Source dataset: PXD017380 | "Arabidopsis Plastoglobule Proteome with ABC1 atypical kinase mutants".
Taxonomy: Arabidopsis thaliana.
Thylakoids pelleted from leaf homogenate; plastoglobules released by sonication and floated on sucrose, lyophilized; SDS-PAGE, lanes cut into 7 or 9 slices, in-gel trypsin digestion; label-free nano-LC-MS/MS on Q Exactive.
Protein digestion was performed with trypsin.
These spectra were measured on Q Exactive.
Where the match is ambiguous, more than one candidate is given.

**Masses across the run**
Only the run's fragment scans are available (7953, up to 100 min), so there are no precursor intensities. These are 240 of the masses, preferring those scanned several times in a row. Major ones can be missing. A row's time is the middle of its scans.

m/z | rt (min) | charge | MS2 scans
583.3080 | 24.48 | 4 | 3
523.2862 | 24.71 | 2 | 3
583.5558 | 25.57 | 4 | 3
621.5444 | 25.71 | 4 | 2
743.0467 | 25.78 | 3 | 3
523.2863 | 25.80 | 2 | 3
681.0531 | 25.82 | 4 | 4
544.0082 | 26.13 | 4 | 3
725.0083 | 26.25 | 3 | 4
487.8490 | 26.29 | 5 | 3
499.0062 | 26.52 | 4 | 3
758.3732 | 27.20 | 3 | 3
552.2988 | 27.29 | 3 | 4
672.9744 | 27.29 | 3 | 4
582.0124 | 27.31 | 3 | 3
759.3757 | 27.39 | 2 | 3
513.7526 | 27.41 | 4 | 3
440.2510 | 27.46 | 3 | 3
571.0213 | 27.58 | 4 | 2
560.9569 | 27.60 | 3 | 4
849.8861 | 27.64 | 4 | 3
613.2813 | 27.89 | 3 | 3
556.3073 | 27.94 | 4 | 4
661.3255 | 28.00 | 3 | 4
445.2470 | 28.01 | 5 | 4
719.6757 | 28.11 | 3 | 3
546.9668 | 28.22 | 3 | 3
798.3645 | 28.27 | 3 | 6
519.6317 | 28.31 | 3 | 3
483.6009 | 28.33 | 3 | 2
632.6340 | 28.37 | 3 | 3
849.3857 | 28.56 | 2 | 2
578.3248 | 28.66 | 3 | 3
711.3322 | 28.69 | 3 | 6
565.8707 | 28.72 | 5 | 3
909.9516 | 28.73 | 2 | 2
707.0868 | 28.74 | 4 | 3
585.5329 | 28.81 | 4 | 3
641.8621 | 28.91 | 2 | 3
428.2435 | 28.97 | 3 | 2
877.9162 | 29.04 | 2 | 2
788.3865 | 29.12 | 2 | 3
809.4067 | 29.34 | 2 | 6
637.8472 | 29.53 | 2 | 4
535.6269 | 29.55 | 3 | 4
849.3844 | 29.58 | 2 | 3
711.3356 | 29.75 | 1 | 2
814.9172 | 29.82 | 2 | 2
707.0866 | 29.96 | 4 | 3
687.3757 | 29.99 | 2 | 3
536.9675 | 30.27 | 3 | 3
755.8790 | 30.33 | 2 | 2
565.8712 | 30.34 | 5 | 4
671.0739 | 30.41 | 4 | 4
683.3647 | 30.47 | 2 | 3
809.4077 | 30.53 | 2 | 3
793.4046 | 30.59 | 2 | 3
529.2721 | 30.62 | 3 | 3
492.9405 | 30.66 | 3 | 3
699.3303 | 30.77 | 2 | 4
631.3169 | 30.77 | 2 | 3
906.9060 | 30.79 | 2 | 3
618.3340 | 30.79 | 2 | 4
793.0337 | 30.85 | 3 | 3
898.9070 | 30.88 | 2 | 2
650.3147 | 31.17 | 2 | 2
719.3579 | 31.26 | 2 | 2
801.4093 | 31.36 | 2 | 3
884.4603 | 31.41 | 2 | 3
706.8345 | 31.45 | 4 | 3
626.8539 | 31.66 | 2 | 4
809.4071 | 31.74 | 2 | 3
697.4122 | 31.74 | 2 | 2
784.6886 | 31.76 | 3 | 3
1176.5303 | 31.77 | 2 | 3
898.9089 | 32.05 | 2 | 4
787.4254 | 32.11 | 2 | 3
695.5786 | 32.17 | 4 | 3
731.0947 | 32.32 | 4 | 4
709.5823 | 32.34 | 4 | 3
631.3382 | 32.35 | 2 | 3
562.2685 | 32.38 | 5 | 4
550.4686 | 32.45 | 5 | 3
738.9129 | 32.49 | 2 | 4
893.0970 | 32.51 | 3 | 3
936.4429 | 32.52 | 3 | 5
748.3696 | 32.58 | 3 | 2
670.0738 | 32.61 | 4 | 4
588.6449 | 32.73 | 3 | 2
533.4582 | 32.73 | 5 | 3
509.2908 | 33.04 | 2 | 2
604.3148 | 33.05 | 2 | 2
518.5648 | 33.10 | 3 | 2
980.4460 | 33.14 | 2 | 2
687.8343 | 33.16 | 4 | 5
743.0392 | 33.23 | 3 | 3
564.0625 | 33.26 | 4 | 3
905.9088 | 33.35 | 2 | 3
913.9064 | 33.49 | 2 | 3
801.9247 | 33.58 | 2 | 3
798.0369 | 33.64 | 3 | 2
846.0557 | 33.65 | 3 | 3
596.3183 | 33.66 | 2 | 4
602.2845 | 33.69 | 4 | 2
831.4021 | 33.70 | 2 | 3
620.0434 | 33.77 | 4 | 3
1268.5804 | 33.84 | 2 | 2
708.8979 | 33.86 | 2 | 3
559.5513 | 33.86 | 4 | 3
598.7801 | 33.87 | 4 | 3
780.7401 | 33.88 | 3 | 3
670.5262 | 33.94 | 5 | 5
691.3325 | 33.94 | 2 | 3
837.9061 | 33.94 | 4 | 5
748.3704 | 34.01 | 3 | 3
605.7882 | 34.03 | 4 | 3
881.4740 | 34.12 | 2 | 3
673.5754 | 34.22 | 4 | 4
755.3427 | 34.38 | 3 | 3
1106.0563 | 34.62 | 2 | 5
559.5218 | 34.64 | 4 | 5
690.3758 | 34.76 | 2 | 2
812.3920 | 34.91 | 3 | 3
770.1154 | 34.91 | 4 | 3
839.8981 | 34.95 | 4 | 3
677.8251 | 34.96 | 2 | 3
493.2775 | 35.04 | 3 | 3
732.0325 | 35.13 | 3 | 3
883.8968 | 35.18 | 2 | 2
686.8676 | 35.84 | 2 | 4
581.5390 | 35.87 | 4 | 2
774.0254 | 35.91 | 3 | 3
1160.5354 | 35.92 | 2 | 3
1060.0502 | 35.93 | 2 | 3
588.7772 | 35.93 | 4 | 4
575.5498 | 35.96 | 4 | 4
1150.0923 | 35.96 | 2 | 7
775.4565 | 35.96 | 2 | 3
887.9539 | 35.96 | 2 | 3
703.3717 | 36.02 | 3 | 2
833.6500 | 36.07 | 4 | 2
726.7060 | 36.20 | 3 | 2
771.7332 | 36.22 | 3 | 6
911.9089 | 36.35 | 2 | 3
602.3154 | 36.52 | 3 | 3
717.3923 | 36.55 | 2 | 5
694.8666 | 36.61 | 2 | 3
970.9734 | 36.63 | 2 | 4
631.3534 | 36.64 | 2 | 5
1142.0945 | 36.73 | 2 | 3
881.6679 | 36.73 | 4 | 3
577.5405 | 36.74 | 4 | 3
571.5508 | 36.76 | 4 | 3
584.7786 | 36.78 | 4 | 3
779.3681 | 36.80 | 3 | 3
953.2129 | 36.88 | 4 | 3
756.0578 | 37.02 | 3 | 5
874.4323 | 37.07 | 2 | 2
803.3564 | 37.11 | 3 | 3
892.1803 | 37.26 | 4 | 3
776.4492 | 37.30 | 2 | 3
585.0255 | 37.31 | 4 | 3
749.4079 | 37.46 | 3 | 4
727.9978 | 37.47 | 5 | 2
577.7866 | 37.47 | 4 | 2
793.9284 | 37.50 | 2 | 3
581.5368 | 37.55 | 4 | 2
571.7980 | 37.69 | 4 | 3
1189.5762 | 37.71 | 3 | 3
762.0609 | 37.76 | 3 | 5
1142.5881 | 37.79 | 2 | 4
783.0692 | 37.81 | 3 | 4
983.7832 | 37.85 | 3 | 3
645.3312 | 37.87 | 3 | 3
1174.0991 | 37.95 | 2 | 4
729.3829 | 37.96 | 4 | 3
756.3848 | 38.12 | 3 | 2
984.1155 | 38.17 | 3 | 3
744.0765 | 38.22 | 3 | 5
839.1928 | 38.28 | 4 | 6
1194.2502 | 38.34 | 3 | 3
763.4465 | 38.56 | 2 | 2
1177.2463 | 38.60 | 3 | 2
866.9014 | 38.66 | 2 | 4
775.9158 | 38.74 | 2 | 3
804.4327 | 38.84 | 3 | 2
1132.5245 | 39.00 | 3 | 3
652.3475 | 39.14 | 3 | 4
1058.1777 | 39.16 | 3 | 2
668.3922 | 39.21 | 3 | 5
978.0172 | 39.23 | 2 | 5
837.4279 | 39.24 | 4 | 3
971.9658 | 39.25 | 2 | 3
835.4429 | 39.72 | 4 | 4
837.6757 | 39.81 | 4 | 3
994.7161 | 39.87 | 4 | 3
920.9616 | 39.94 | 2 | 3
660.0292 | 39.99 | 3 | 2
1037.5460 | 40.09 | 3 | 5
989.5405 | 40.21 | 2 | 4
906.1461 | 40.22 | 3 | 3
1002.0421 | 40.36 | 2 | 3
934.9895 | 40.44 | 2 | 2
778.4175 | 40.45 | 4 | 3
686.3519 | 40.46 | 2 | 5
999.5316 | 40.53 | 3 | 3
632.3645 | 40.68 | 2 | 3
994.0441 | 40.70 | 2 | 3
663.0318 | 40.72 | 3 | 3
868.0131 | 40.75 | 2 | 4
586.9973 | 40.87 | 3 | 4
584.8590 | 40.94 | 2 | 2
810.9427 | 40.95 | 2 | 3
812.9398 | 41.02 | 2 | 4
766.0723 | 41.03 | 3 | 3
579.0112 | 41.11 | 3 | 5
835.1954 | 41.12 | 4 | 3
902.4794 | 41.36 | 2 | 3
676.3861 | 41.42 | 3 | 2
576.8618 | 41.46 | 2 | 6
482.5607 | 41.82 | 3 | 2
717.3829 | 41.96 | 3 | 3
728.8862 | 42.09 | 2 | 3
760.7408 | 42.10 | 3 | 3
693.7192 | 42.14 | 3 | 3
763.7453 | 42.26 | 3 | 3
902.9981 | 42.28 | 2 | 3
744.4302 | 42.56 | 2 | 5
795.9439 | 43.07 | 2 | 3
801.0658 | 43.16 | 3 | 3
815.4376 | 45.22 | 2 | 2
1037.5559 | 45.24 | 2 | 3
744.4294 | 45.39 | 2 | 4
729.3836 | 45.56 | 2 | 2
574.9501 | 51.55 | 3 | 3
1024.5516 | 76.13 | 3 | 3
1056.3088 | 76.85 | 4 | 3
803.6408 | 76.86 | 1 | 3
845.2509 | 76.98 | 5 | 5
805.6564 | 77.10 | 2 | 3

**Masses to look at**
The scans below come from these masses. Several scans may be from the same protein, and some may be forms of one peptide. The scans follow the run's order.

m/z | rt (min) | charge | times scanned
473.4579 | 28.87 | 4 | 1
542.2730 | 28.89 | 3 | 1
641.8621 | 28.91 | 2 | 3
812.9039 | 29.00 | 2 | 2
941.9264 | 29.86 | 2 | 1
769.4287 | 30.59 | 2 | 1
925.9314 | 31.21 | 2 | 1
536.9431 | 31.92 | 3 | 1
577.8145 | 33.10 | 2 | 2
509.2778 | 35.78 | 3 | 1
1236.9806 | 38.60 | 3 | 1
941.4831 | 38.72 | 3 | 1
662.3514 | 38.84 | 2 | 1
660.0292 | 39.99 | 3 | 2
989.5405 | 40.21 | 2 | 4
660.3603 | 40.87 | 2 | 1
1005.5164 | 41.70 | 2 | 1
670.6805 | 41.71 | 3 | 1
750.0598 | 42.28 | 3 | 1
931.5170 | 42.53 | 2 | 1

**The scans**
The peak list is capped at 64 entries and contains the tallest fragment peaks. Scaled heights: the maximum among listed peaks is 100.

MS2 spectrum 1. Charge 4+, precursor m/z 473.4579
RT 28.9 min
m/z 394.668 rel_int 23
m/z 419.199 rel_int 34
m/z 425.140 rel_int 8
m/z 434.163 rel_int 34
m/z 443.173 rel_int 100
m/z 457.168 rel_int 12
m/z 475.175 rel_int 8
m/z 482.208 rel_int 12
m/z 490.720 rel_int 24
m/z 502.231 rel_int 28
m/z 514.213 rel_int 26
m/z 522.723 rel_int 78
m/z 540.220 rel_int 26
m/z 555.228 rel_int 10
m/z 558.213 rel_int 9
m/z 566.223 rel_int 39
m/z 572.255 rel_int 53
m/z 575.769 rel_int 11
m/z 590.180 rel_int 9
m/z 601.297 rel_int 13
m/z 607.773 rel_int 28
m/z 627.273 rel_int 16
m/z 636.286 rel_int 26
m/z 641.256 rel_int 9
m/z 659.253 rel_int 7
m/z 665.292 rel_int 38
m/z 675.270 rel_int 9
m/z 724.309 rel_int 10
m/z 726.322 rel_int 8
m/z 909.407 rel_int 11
Best candidate: GTNSDTTAVAANVVM[Oxidation]DER with an aluminium ion in place of three protons (+23.958 Da); the site is not settled
Confidence in the match: weak
Fragment ions:
394.67	y6^2+
425.14	y3-H2O
443.17	y7-NH3^2+
457.17	b5-H2O
475.18	b5
490.72	y9-CH4SO^2+
514.21	y9-NH3^2+
522.72	y9^2+
558.21	b6-H2O
572.26	y10^2+
590.18	y4
607.77	y11^2+
659.25	b7-H2O

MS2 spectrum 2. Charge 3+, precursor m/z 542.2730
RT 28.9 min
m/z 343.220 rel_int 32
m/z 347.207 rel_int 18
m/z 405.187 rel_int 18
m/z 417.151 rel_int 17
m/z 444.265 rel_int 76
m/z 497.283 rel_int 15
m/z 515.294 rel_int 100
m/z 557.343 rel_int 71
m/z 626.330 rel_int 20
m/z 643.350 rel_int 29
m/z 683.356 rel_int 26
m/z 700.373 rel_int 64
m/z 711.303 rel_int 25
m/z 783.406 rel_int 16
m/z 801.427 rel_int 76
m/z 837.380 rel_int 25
Best candidate: YLETM[Oxidation]GLTGQATAPR
Confidence in the match: strong
Fragment ions:
444.27	y4
497.28	y5-H2O
515.29	y5
626.33	y6-NH3
643.35	y6
683.36	y7-NH3
700.37	y7
711.30	b6
783.41	y8-H2O
801.43	y8

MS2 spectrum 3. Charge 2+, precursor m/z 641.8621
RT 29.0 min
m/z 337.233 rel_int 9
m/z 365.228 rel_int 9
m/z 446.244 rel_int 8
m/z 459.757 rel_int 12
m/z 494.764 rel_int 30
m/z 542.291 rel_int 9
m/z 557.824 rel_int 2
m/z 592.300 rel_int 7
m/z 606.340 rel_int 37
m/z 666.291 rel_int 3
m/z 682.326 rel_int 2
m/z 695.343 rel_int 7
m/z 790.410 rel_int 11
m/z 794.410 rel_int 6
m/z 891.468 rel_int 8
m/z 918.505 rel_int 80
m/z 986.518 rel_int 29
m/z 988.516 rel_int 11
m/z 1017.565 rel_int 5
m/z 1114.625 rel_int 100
Best candidate: APPVPFEEIRK
Confidence in the match: strong
Fragment ions:
459.76	y7^2+
557.82	y9^2+
606.34	y10^2+
918.51	y7
1017.57	y8
1114.63	y9

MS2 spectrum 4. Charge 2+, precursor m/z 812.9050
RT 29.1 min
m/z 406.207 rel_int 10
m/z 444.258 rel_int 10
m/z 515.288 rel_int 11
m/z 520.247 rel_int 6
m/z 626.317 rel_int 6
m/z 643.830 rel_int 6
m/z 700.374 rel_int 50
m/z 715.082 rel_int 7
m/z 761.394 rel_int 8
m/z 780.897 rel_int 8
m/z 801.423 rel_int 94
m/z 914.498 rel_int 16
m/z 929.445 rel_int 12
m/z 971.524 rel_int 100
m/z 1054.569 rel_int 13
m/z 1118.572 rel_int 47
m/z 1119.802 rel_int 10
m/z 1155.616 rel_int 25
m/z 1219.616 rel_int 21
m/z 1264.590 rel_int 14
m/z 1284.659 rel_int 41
Same neutral mass as scan 2, at another charge and at about the same time. The peaks in common include that scan's y4, y5, y7 and y8.
Best candidate: YLETM[Oxidation]GLTGQATAPR
Confidence in the match: very strong
Fragment ions:
444.26	y4
515.29	y5
626.32	y6-NH3
700.37	y7
801.42	y8
914.50	y9
971.52	y10
1054.57	y11-CH4SO
1118.57	y11
1155.62	y12-CH4SO
1219.62	y12
1264.59	b12-H2O
1284.66	y13-CH4SO

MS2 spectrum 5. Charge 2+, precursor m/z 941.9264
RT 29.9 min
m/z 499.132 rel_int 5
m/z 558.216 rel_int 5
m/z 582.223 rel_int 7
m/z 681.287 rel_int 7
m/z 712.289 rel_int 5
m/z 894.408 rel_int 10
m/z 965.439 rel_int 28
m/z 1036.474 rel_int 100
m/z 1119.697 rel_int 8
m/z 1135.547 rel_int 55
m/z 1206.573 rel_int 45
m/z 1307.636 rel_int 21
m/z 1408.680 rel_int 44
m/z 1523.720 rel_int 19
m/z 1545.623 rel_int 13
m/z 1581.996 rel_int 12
Best candidate: GTNSDTTAVAANVVM[Dioxidation]DER
Confidence in the match: strong
Fragment ions:
558.22	b6-H2O
582.22	y4
681.29	y5
894.41	y7
965.44	y8
1036.47	y9
1135.55	y10
1206.57	y11
1307.64	y12
1408.68	y13
1523.72	y14

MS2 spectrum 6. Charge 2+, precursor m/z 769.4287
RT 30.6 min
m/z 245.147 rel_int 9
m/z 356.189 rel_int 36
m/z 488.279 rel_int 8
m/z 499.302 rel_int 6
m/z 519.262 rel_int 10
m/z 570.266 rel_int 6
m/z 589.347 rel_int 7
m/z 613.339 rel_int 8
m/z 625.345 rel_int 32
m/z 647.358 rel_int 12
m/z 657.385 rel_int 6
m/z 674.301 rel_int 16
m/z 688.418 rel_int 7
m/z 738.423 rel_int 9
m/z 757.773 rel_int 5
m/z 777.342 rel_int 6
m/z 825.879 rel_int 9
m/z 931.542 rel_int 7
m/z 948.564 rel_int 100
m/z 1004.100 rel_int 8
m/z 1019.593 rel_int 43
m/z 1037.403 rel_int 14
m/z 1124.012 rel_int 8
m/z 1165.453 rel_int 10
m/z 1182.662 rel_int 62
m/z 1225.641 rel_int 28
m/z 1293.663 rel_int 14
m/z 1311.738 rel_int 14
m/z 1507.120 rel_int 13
Best candidate: NLQYAPLLHQVNK
Confidence in the match: very strong
Fragment ions:
356.19	b3
488.28	y4
519.26	b4
589.35	int. PLLHQ
625.35	y5
647.36	y11-NH3^2+
738.42	y6
931.54	y8-NH3
948.56	y8
1019.59	y9
1182.66	y10

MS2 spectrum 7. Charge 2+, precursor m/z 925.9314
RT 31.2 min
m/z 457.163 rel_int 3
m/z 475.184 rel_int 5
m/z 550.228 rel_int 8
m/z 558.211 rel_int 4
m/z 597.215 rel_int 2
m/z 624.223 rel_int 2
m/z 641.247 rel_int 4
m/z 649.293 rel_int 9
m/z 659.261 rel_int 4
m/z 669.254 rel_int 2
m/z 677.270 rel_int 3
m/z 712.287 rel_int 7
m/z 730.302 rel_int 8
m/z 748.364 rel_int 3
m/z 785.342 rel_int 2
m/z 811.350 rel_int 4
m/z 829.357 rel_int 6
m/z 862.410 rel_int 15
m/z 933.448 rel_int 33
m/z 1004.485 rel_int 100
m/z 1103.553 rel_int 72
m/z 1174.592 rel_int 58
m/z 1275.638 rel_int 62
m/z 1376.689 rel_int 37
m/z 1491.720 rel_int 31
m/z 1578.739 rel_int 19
Relative to scan 5, the neutral mass is about 31.99 Da lighter. Shifted by that mass: scan 5's y4 to 550.23, y5 to 649.29, y7 to 862.41, y8 to 933.45, y9 to 1004.49.
Best candidate: GTNSDTTAVAANVVMDER
Confidence in the match: very strong
Fragment ions:
457.16	b5-H2O
475.18	b5
550.23	y4
558.21	b6-H2O
649.29	y5
659.26	b7-H2O
677.27	b7
730.30	b8-H2O
748.36	y6
829.36	b9-H2O
862.41	y7
933.45	y8
1004.49	y9
1103.55	y10
1174.59	y11
1275.64	y12
1376.69	y13
1491.72	y14
1578.74	y15

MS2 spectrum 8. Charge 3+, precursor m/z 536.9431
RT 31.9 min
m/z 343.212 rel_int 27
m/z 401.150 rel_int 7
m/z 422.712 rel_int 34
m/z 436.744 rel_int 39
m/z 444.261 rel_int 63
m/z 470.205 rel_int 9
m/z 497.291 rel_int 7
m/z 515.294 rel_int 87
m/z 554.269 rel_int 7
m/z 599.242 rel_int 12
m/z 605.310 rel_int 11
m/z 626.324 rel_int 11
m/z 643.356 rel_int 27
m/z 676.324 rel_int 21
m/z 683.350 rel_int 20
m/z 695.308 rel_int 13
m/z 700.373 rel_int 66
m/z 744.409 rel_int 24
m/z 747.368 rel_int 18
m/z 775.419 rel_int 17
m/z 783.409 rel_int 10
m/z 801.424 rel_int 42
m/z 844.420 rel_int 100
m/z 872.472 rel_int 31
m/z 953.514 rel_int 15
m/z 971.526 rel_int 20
Compared with scan 4, the neutral mass is about 15.99 Da lighter. The peaks in common include scan 4's y4, y5, y7, y8 and y10.
Best candidate: YLETMGLTGQATAPR
Confidence in the match: very strong
Fragment ions:
343.21	y3
444.26	y4
497.29	y5-H2O
515.29	y5
626.32	y6-NH3
643.36	y6
683.35	y7-NH3
695.31	b6
700.37	y7
783.41	y8-H2O
801.42	y8
953.51	y10-H2O
971.53	y10

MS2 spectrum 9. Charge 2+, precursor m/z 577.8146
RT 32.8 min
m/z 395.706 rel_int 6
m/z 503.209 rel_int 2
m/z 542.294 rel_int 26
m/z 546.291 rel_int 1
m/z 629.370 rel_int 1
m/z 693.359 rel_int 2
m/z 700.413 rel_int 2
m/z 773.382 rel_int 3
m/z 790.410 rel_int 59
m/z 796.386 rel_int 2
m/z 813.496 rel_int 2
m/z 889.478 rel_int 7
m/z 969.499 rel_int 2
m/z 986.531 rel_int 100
Compared with scan 3, the neutral mass is about 128.10 Da lighter. Moved by the same mass, divided by the ion's charge: scan 3's y7 to 790.41 (y6 here), y7^2+ to 395.71 (y6^2+ here), y8 to 889.48 (y7 here), y9 to 986.53 (y8 here), y10^2+ to 542.29 (y9^2+ here).
Best candidate: APPVPFEEIR
Confidence in the match: very strong
Fragment ions:
395.71	y6^2+
542.29	y9^2+
546.29	y4
693.36	y5
773.38	y6-NH3
790.41	y6
889.48	y7
969.50	y8-NH3
986.53	y8

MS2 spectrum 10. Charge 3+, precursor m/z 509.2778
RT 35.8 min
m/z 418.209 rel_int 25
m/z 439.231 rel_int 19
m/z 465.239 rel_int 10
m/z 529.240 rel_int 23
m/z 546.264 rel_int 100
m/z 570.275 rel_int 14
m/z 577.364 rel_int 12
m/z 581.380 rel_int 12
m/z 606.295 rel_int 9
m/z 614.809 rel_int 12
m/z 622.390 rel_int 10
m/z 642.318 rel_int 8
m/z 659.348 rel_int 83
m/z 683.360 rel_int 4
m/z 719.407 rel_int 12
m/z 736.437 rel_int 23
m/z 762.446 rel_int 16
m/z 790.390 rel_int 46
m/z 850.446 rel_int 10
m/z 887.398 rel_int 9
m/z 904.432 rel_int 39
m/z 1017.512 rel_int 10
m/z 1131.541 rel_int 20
Best candidate: LLAPNLNMLQDQR
Confidence in the match: very strong
Fragment ions:
418.21	y3
439.23	int. PNLN
529.24	y4-NH3
546.26	y4
570.28	int. PNLNM
606.30	y10-NH3^2+
614.81	y10^2+
622.39	b6
642.32	y5-NH3
659.35	y5
683.36	int. PNLNML
719.41	b7-NH3
736.44	b7
790.39	y6
850.45	b8-NH3
887.40	y7-NH3
904.43	y7
1017.51	y8

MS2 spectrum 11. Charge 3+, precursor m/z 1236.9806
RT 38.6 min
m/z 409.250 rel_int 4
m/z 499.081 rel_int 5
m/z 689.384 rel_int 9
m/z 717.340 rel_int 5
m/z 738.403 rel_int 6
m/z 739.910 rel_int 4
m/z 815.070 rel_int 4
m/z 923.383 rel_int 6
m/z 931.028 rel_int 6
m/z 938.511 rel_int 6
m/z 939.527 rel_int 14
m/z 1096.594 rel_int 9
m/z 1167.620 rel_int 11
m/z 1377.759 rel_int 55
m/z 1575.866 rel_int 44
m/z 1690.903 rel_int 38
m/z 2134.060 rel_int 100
Best candidate: ILQEELGRPIESVYEYVDPTPIASASIAQVHGAR
Confidence in the match: strong
Fragment ions:
689.38	y14^2+
738.40	y7
739.91	y15^2+
938.51	y9
939.53	b8
1096.59	y11
1167.62	y12
1377.76	y14
1575.87	y16
1690.90	y17
2134.06	b18

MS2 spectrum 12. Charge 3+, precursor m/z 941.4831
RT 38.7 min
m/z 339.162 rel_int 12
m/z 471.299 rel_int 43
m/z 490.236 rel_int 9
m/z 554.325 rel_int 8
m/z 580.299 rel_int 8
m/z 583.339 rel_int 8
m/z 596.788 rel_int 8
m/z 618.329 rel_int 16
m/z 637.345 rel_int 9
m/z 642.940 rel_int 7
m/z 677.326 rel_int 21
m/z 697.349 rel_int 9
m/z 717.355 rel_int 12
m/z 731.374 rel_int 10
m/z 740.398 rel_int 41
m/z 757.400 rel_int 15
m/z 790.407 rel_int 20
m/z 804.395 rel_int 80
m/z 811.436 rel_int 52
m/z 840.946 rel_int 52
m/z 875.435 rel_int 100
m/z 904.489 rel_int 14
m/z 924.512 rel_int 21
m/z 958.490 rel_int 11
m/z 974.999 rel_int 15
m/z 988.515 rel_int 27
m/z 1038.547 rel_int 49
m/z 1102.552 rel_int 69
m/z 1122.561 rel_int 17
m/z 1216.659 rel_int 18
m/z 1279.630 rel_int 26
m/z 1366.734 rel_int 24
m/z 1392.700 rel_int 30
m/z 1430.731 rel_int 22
Best candidate: FSSPAPWQHQLLSQLNLAGEM[Oxidation]PNLK
Confidence in the match: strong
Fragment ions:
471.30	y4
490.24	b5
618.33	y5
731.37	b13-H2O^2+
740.40	y7-CH4SO
790.41	int. PWQHQL
804.40	y7
811.44	y8-CH4SO
875.44	y8
924.51	y9-CH4SO
988.52	y9
1038.55	b19^2+
1102.55	y10
1279.63	b11
1366.73	y13-CH4SO
1392.70	b12
1430.73	y13

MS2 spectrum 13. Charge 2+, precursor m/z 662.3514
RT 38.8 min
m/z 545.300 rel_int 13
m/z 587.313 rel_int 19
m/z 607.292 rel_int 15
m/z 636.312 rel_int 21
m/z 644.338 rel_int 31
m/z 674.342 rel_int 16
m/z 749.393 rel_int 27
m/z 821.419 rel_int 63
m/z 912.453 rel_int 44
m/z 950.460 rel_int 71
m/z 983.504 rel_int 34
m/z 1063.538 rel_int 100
Best candidate: FLLEFEQEIR
Confidence in the match: very strong
Fragment ions:
545.30	y4
674.34	y5
821.42	y6
950.46	y7
1063.54	y8

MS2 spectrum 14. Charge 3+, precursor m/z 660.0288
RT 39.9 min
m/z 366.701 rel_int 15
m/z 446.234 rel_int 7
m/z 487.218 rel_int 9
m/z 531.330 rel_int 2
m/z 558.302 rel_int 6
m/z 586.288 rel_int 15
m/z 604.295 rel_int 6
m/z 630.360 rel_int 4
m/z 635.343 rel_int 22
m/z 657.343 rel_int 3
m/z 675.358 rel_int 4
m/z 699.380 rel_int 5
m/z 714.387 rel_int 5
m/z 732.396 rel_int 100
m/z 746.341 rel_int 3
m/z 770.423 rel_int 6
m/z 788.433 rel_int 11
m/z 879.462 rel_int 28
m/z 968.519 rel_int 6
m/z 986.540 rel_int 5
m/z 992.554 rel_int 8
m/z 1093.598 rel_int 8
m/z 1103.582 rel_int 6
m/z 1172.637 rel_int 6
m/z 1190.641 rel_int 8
Best candidate: LGQFIASAPTLFPPEYVK
Confidence in the match: strong
Fragment ions:
366.70	y6^2+
446.23	b4
487.22	int. PPEY
586.29	int. PPEYV
630.36	b6
635.34	y5
699.38	b7-H2O
714.39	y6-H2O
732.40	y6
770.42	b8-H2O
788.43	b8
879.46	y7
968.52	b10-H2O
986.54	b10
992.55	y8
1093.60	y9
1172.64	y10-H2O
1190.64	y10

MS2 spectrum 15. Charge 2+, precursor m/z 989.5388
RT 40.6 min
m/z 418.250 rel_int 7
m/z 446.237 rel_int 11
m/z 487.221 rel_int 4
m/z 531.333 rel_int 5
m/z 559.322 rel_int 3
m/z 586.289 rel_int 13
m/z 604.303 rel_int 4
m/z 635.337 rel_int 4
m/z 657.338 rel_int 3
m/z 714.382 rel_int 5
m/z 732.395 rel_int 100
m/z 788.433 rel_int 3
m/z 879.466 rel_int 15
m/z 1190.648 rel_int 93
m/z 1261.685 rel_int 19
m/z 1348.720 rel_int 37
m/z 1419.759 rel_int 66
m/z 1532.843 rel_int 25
The same neutral mass as scan 14, at another charge. The peaks in common include scan 14's b4, b8, y5, y6, y7 and y10.
Best candidate: LGQFIASAPTLFPPEYVK
Confidence in the match: strong
Fragment ions:
418.25	a4
446.24	b4
487.22	int. PPEY
531.33	a5
559.32	b5
586.29	int. PPEYV
635.34	y5
714.38	y6-H2O
732.40	y6
788.43	b8
879.47	y7
1190.65	y10
1261.69	y11
1348.72	y12
1419.76	y13
1532.84	y14

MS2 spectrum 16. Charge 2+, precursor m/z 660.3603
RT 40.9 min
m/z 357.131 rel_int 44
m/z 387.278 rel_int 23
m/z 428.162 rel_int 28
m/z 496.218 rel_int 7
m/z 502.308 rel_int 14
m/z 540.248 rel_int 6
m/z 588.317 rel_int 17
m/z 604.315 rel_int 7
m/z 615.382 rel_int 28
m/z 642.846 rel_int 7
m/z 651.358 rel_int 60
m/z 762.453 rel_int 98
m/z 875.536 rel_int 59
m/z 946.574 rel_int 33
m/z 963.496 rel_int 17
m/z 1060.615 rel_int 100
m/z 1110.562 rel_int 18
Best candidate: QMNALFLDLVR
Confidence in the match: very strong
Fragment ions:
428.16	b4-NH3
615.38	y5
651.36	precursor-H2O^2+
762.45	y6
875.54	y7
946.57	y8
1060.62	y9

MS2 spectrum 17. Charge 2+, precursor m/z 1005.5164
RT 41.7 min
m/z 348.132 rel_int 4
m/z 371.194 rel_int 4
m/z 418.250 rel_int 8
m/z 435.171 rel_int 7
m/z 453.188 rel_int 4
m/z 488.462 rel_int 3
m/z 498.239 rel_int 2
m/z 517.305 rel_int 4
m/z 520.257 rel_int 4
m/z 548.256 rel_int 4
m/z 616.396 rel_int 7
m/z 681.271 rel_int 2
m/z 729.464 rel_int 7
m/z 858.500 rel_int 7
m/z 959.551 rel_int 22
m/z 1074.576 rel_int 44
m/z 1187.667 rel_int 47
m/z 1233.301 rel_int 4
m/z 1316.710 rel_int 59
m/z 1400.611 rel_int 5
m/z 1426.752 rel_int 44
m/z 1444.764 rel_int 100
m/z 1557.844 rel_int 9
Best candidate: MFSSIQELDTEIVVATAR
Confidence in the match: very strong
Fragment ions:
348.13	b3-H2O
371.19	int. IQE
435.17	b4-H2O
453.19	b4
517.31	y5
548.26	b5-H2O
729.46	y7
858.50	y8
959.55	y9
1074.58	y10
1187.67	y11
1316.71	y12
1426.75	y13-H2O
1444.76	y13
1557.84	y14

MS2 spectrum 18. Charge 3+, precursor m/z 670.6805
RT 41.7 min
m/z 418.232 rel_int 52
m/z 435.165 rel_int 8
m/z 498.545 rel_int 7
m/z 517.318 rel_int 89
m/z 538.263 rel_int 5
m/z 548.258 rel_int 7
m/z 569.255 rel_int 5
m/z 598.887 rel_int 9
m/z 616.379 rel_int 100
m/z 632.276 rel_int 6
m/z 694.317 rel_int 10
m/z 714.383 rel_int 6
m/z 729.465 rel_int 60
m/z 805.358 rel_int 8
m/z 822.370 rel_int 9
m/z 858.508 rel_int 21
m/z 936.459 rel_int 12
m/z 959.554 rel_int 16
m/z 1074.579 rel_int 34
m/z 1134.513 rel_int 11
Same neutral mass as scan 17, at another charge and at about the same time. The peaks in common include that scan's y5, y7, y8, y9 and y10.
Best candidate: MFSSIQELDTEIVVATAR
Confidence in the match: strong
Fragment ions:
435.17	b4-H2O
517.32	y5
548.26	b5-H2O
616.38	y6
694.32	b6
714.38	y13-NH3^2+
729.47	y7
805.36	b7-H2O
858.51	y8
936.46	b8
959.55	y9
1074.58	y10
1134.51	b10-H2O

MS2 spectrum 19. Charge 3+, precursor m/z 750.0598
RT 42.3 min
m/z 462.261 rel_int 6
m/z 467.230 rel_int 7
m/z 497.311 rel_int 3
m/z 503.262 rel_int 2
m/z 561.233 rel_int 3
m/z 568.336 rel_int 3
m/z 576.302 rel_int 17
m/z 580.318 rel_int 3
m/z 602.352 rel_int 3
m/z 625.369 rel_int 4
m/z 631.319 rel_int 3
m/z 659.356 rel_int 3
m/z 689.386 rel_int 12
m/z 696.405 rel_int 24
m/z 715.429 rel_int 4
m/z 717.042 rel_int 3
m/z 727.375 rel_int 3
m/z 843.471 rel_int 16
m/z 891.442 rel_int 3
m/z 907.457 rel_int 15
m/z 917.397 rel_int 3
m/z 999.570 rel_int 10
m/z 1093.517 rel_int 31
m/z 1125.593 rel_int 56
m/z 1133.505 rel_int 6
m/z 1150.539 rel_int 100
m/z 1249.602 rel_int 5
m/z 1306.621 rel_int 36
Best candidate: LVQGVQAFVGVGGEW[Dioxidation]LNDLSK
Confidence in the match: strong
Fragment ions:
462.26	y4
497.31	b5
561.23	int. W[Dioxidation]LND
576.30	y5
625.37	b6
689.39	y6
696.41	b7
843.47	b8
907.46	y7
999.57	b10
1093.52	y9
1133.51	y10-NH3
1150.54	y10
1249.60	y11
1306.62	y12

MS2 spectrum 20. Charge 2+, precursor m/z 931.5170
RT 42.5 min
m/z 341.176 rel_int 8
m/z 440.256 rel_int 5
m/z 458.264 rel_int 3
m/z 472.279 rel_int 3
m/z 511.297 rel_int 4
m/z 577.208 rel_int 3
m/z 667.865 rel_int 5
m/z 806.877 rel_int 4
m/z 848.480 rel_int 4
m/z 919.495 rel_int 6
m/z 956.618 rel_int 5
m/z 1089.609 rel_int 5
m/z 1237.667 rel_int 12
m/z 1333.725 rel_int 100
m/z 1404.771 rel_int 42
Best candidate: SLSAVAPFGIANEIAVFR
Confidence in the match: weak
Fragment ions:
440.26	b5-H2O
458.26	b5
511.30	b6-H2O
919.50	y8
1089.61	y10
1333.73	y12
1404.77	y13

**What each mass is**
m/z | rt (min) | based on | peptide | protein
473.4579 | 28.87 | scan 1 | GTNSDTTAVAANVVM[Oxidation]DER + an aluminium ion in place of three protons (+23.958 Da) (site open) (only a guess) | At5g05200, if the peptide is right
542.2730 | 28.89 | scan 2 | YLETM[Oxidation]GLTGQATAPR | At5g05200
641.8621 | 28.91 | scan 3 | APPVPFEEIRK | At5g05200
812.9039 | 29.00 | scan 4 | YLETM[Oxidation]GLTGQATAPR | At5g05200
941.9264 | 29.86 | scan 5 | GTNSDTTAVAANVVM[Dioxidation]DER | At5g05200
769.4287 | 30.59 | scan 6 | NLQYAPLLHQVNK | SET domain-containing protein (A0A654ECW4)
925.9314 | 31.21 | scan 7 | GTNSDTTAVAANVVMDER | At5g05200
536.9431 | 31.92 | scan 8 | YLETMGLTGQATAPR | At5g05200
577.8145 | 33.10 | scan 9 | APPVPFEEIR | At5g05200
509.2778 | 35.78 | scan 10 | LLAPNLNMLQDQR | At5g05200
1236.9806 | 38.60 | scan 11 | ILQEELGRPIESVYEYVDPTPIASASIAQVHGAR | At5g05200
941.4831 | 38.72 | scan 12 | FSSPAPWQHQLLSQLNLAGEM[Oxidation]PNLK | SET domain-containing protein (A0A654ECW4)
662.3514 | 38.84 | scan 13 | FLLEFEQEIR | SET domain-containing protein (A0A654ECW4)
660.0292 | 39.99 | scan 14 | LGQFIASAPTLFPPEYVK | At5g05200
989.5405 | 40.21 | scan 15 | LGQFIASAPTLFPPEYVK | At5g05200
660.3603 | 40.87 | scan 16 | QMNALFLDLVR | At5g05200
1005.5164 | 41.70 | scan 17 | MFSSIQELDTEIVVATAR | At5g05200
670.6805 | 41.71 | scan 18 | MFSSIQELDTEIVVATAR | At5g05200
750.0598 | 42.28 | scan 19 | LVQGVQAFVGVGGEW[Dioxidation]LNDLSK | At5g05200
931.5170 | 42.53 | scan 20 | SLSAVAPFGIANEIAVFR (uncertain) | SET domain-containing protein (A0A654ECW4), if the peptide is right

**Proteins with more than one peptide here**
- Scans 2, 3, 4, 5, 7, 8, 9, 10, 11, 14, 15, 16, 17, 18 and 19: 10 peptides of Uncharacterized aarF domain-containing protein kinase At5g05200, chloroplastic (At5g05200, Q9ASX5). These scans cover residues 87-107, 143-160, 169-213, 290-304, 436-482 and 511-523 of its 540 residues. Scan 1 may belong here too.
- Scans 6, 12 and 13: 3 peptides of SET domain-containing protein (AN1_LOCUS2610, A0A654ECW4). These scans cover residues 154-166, 170-179 and 328-352 of its 476 residues. Scan 20 may belong here too.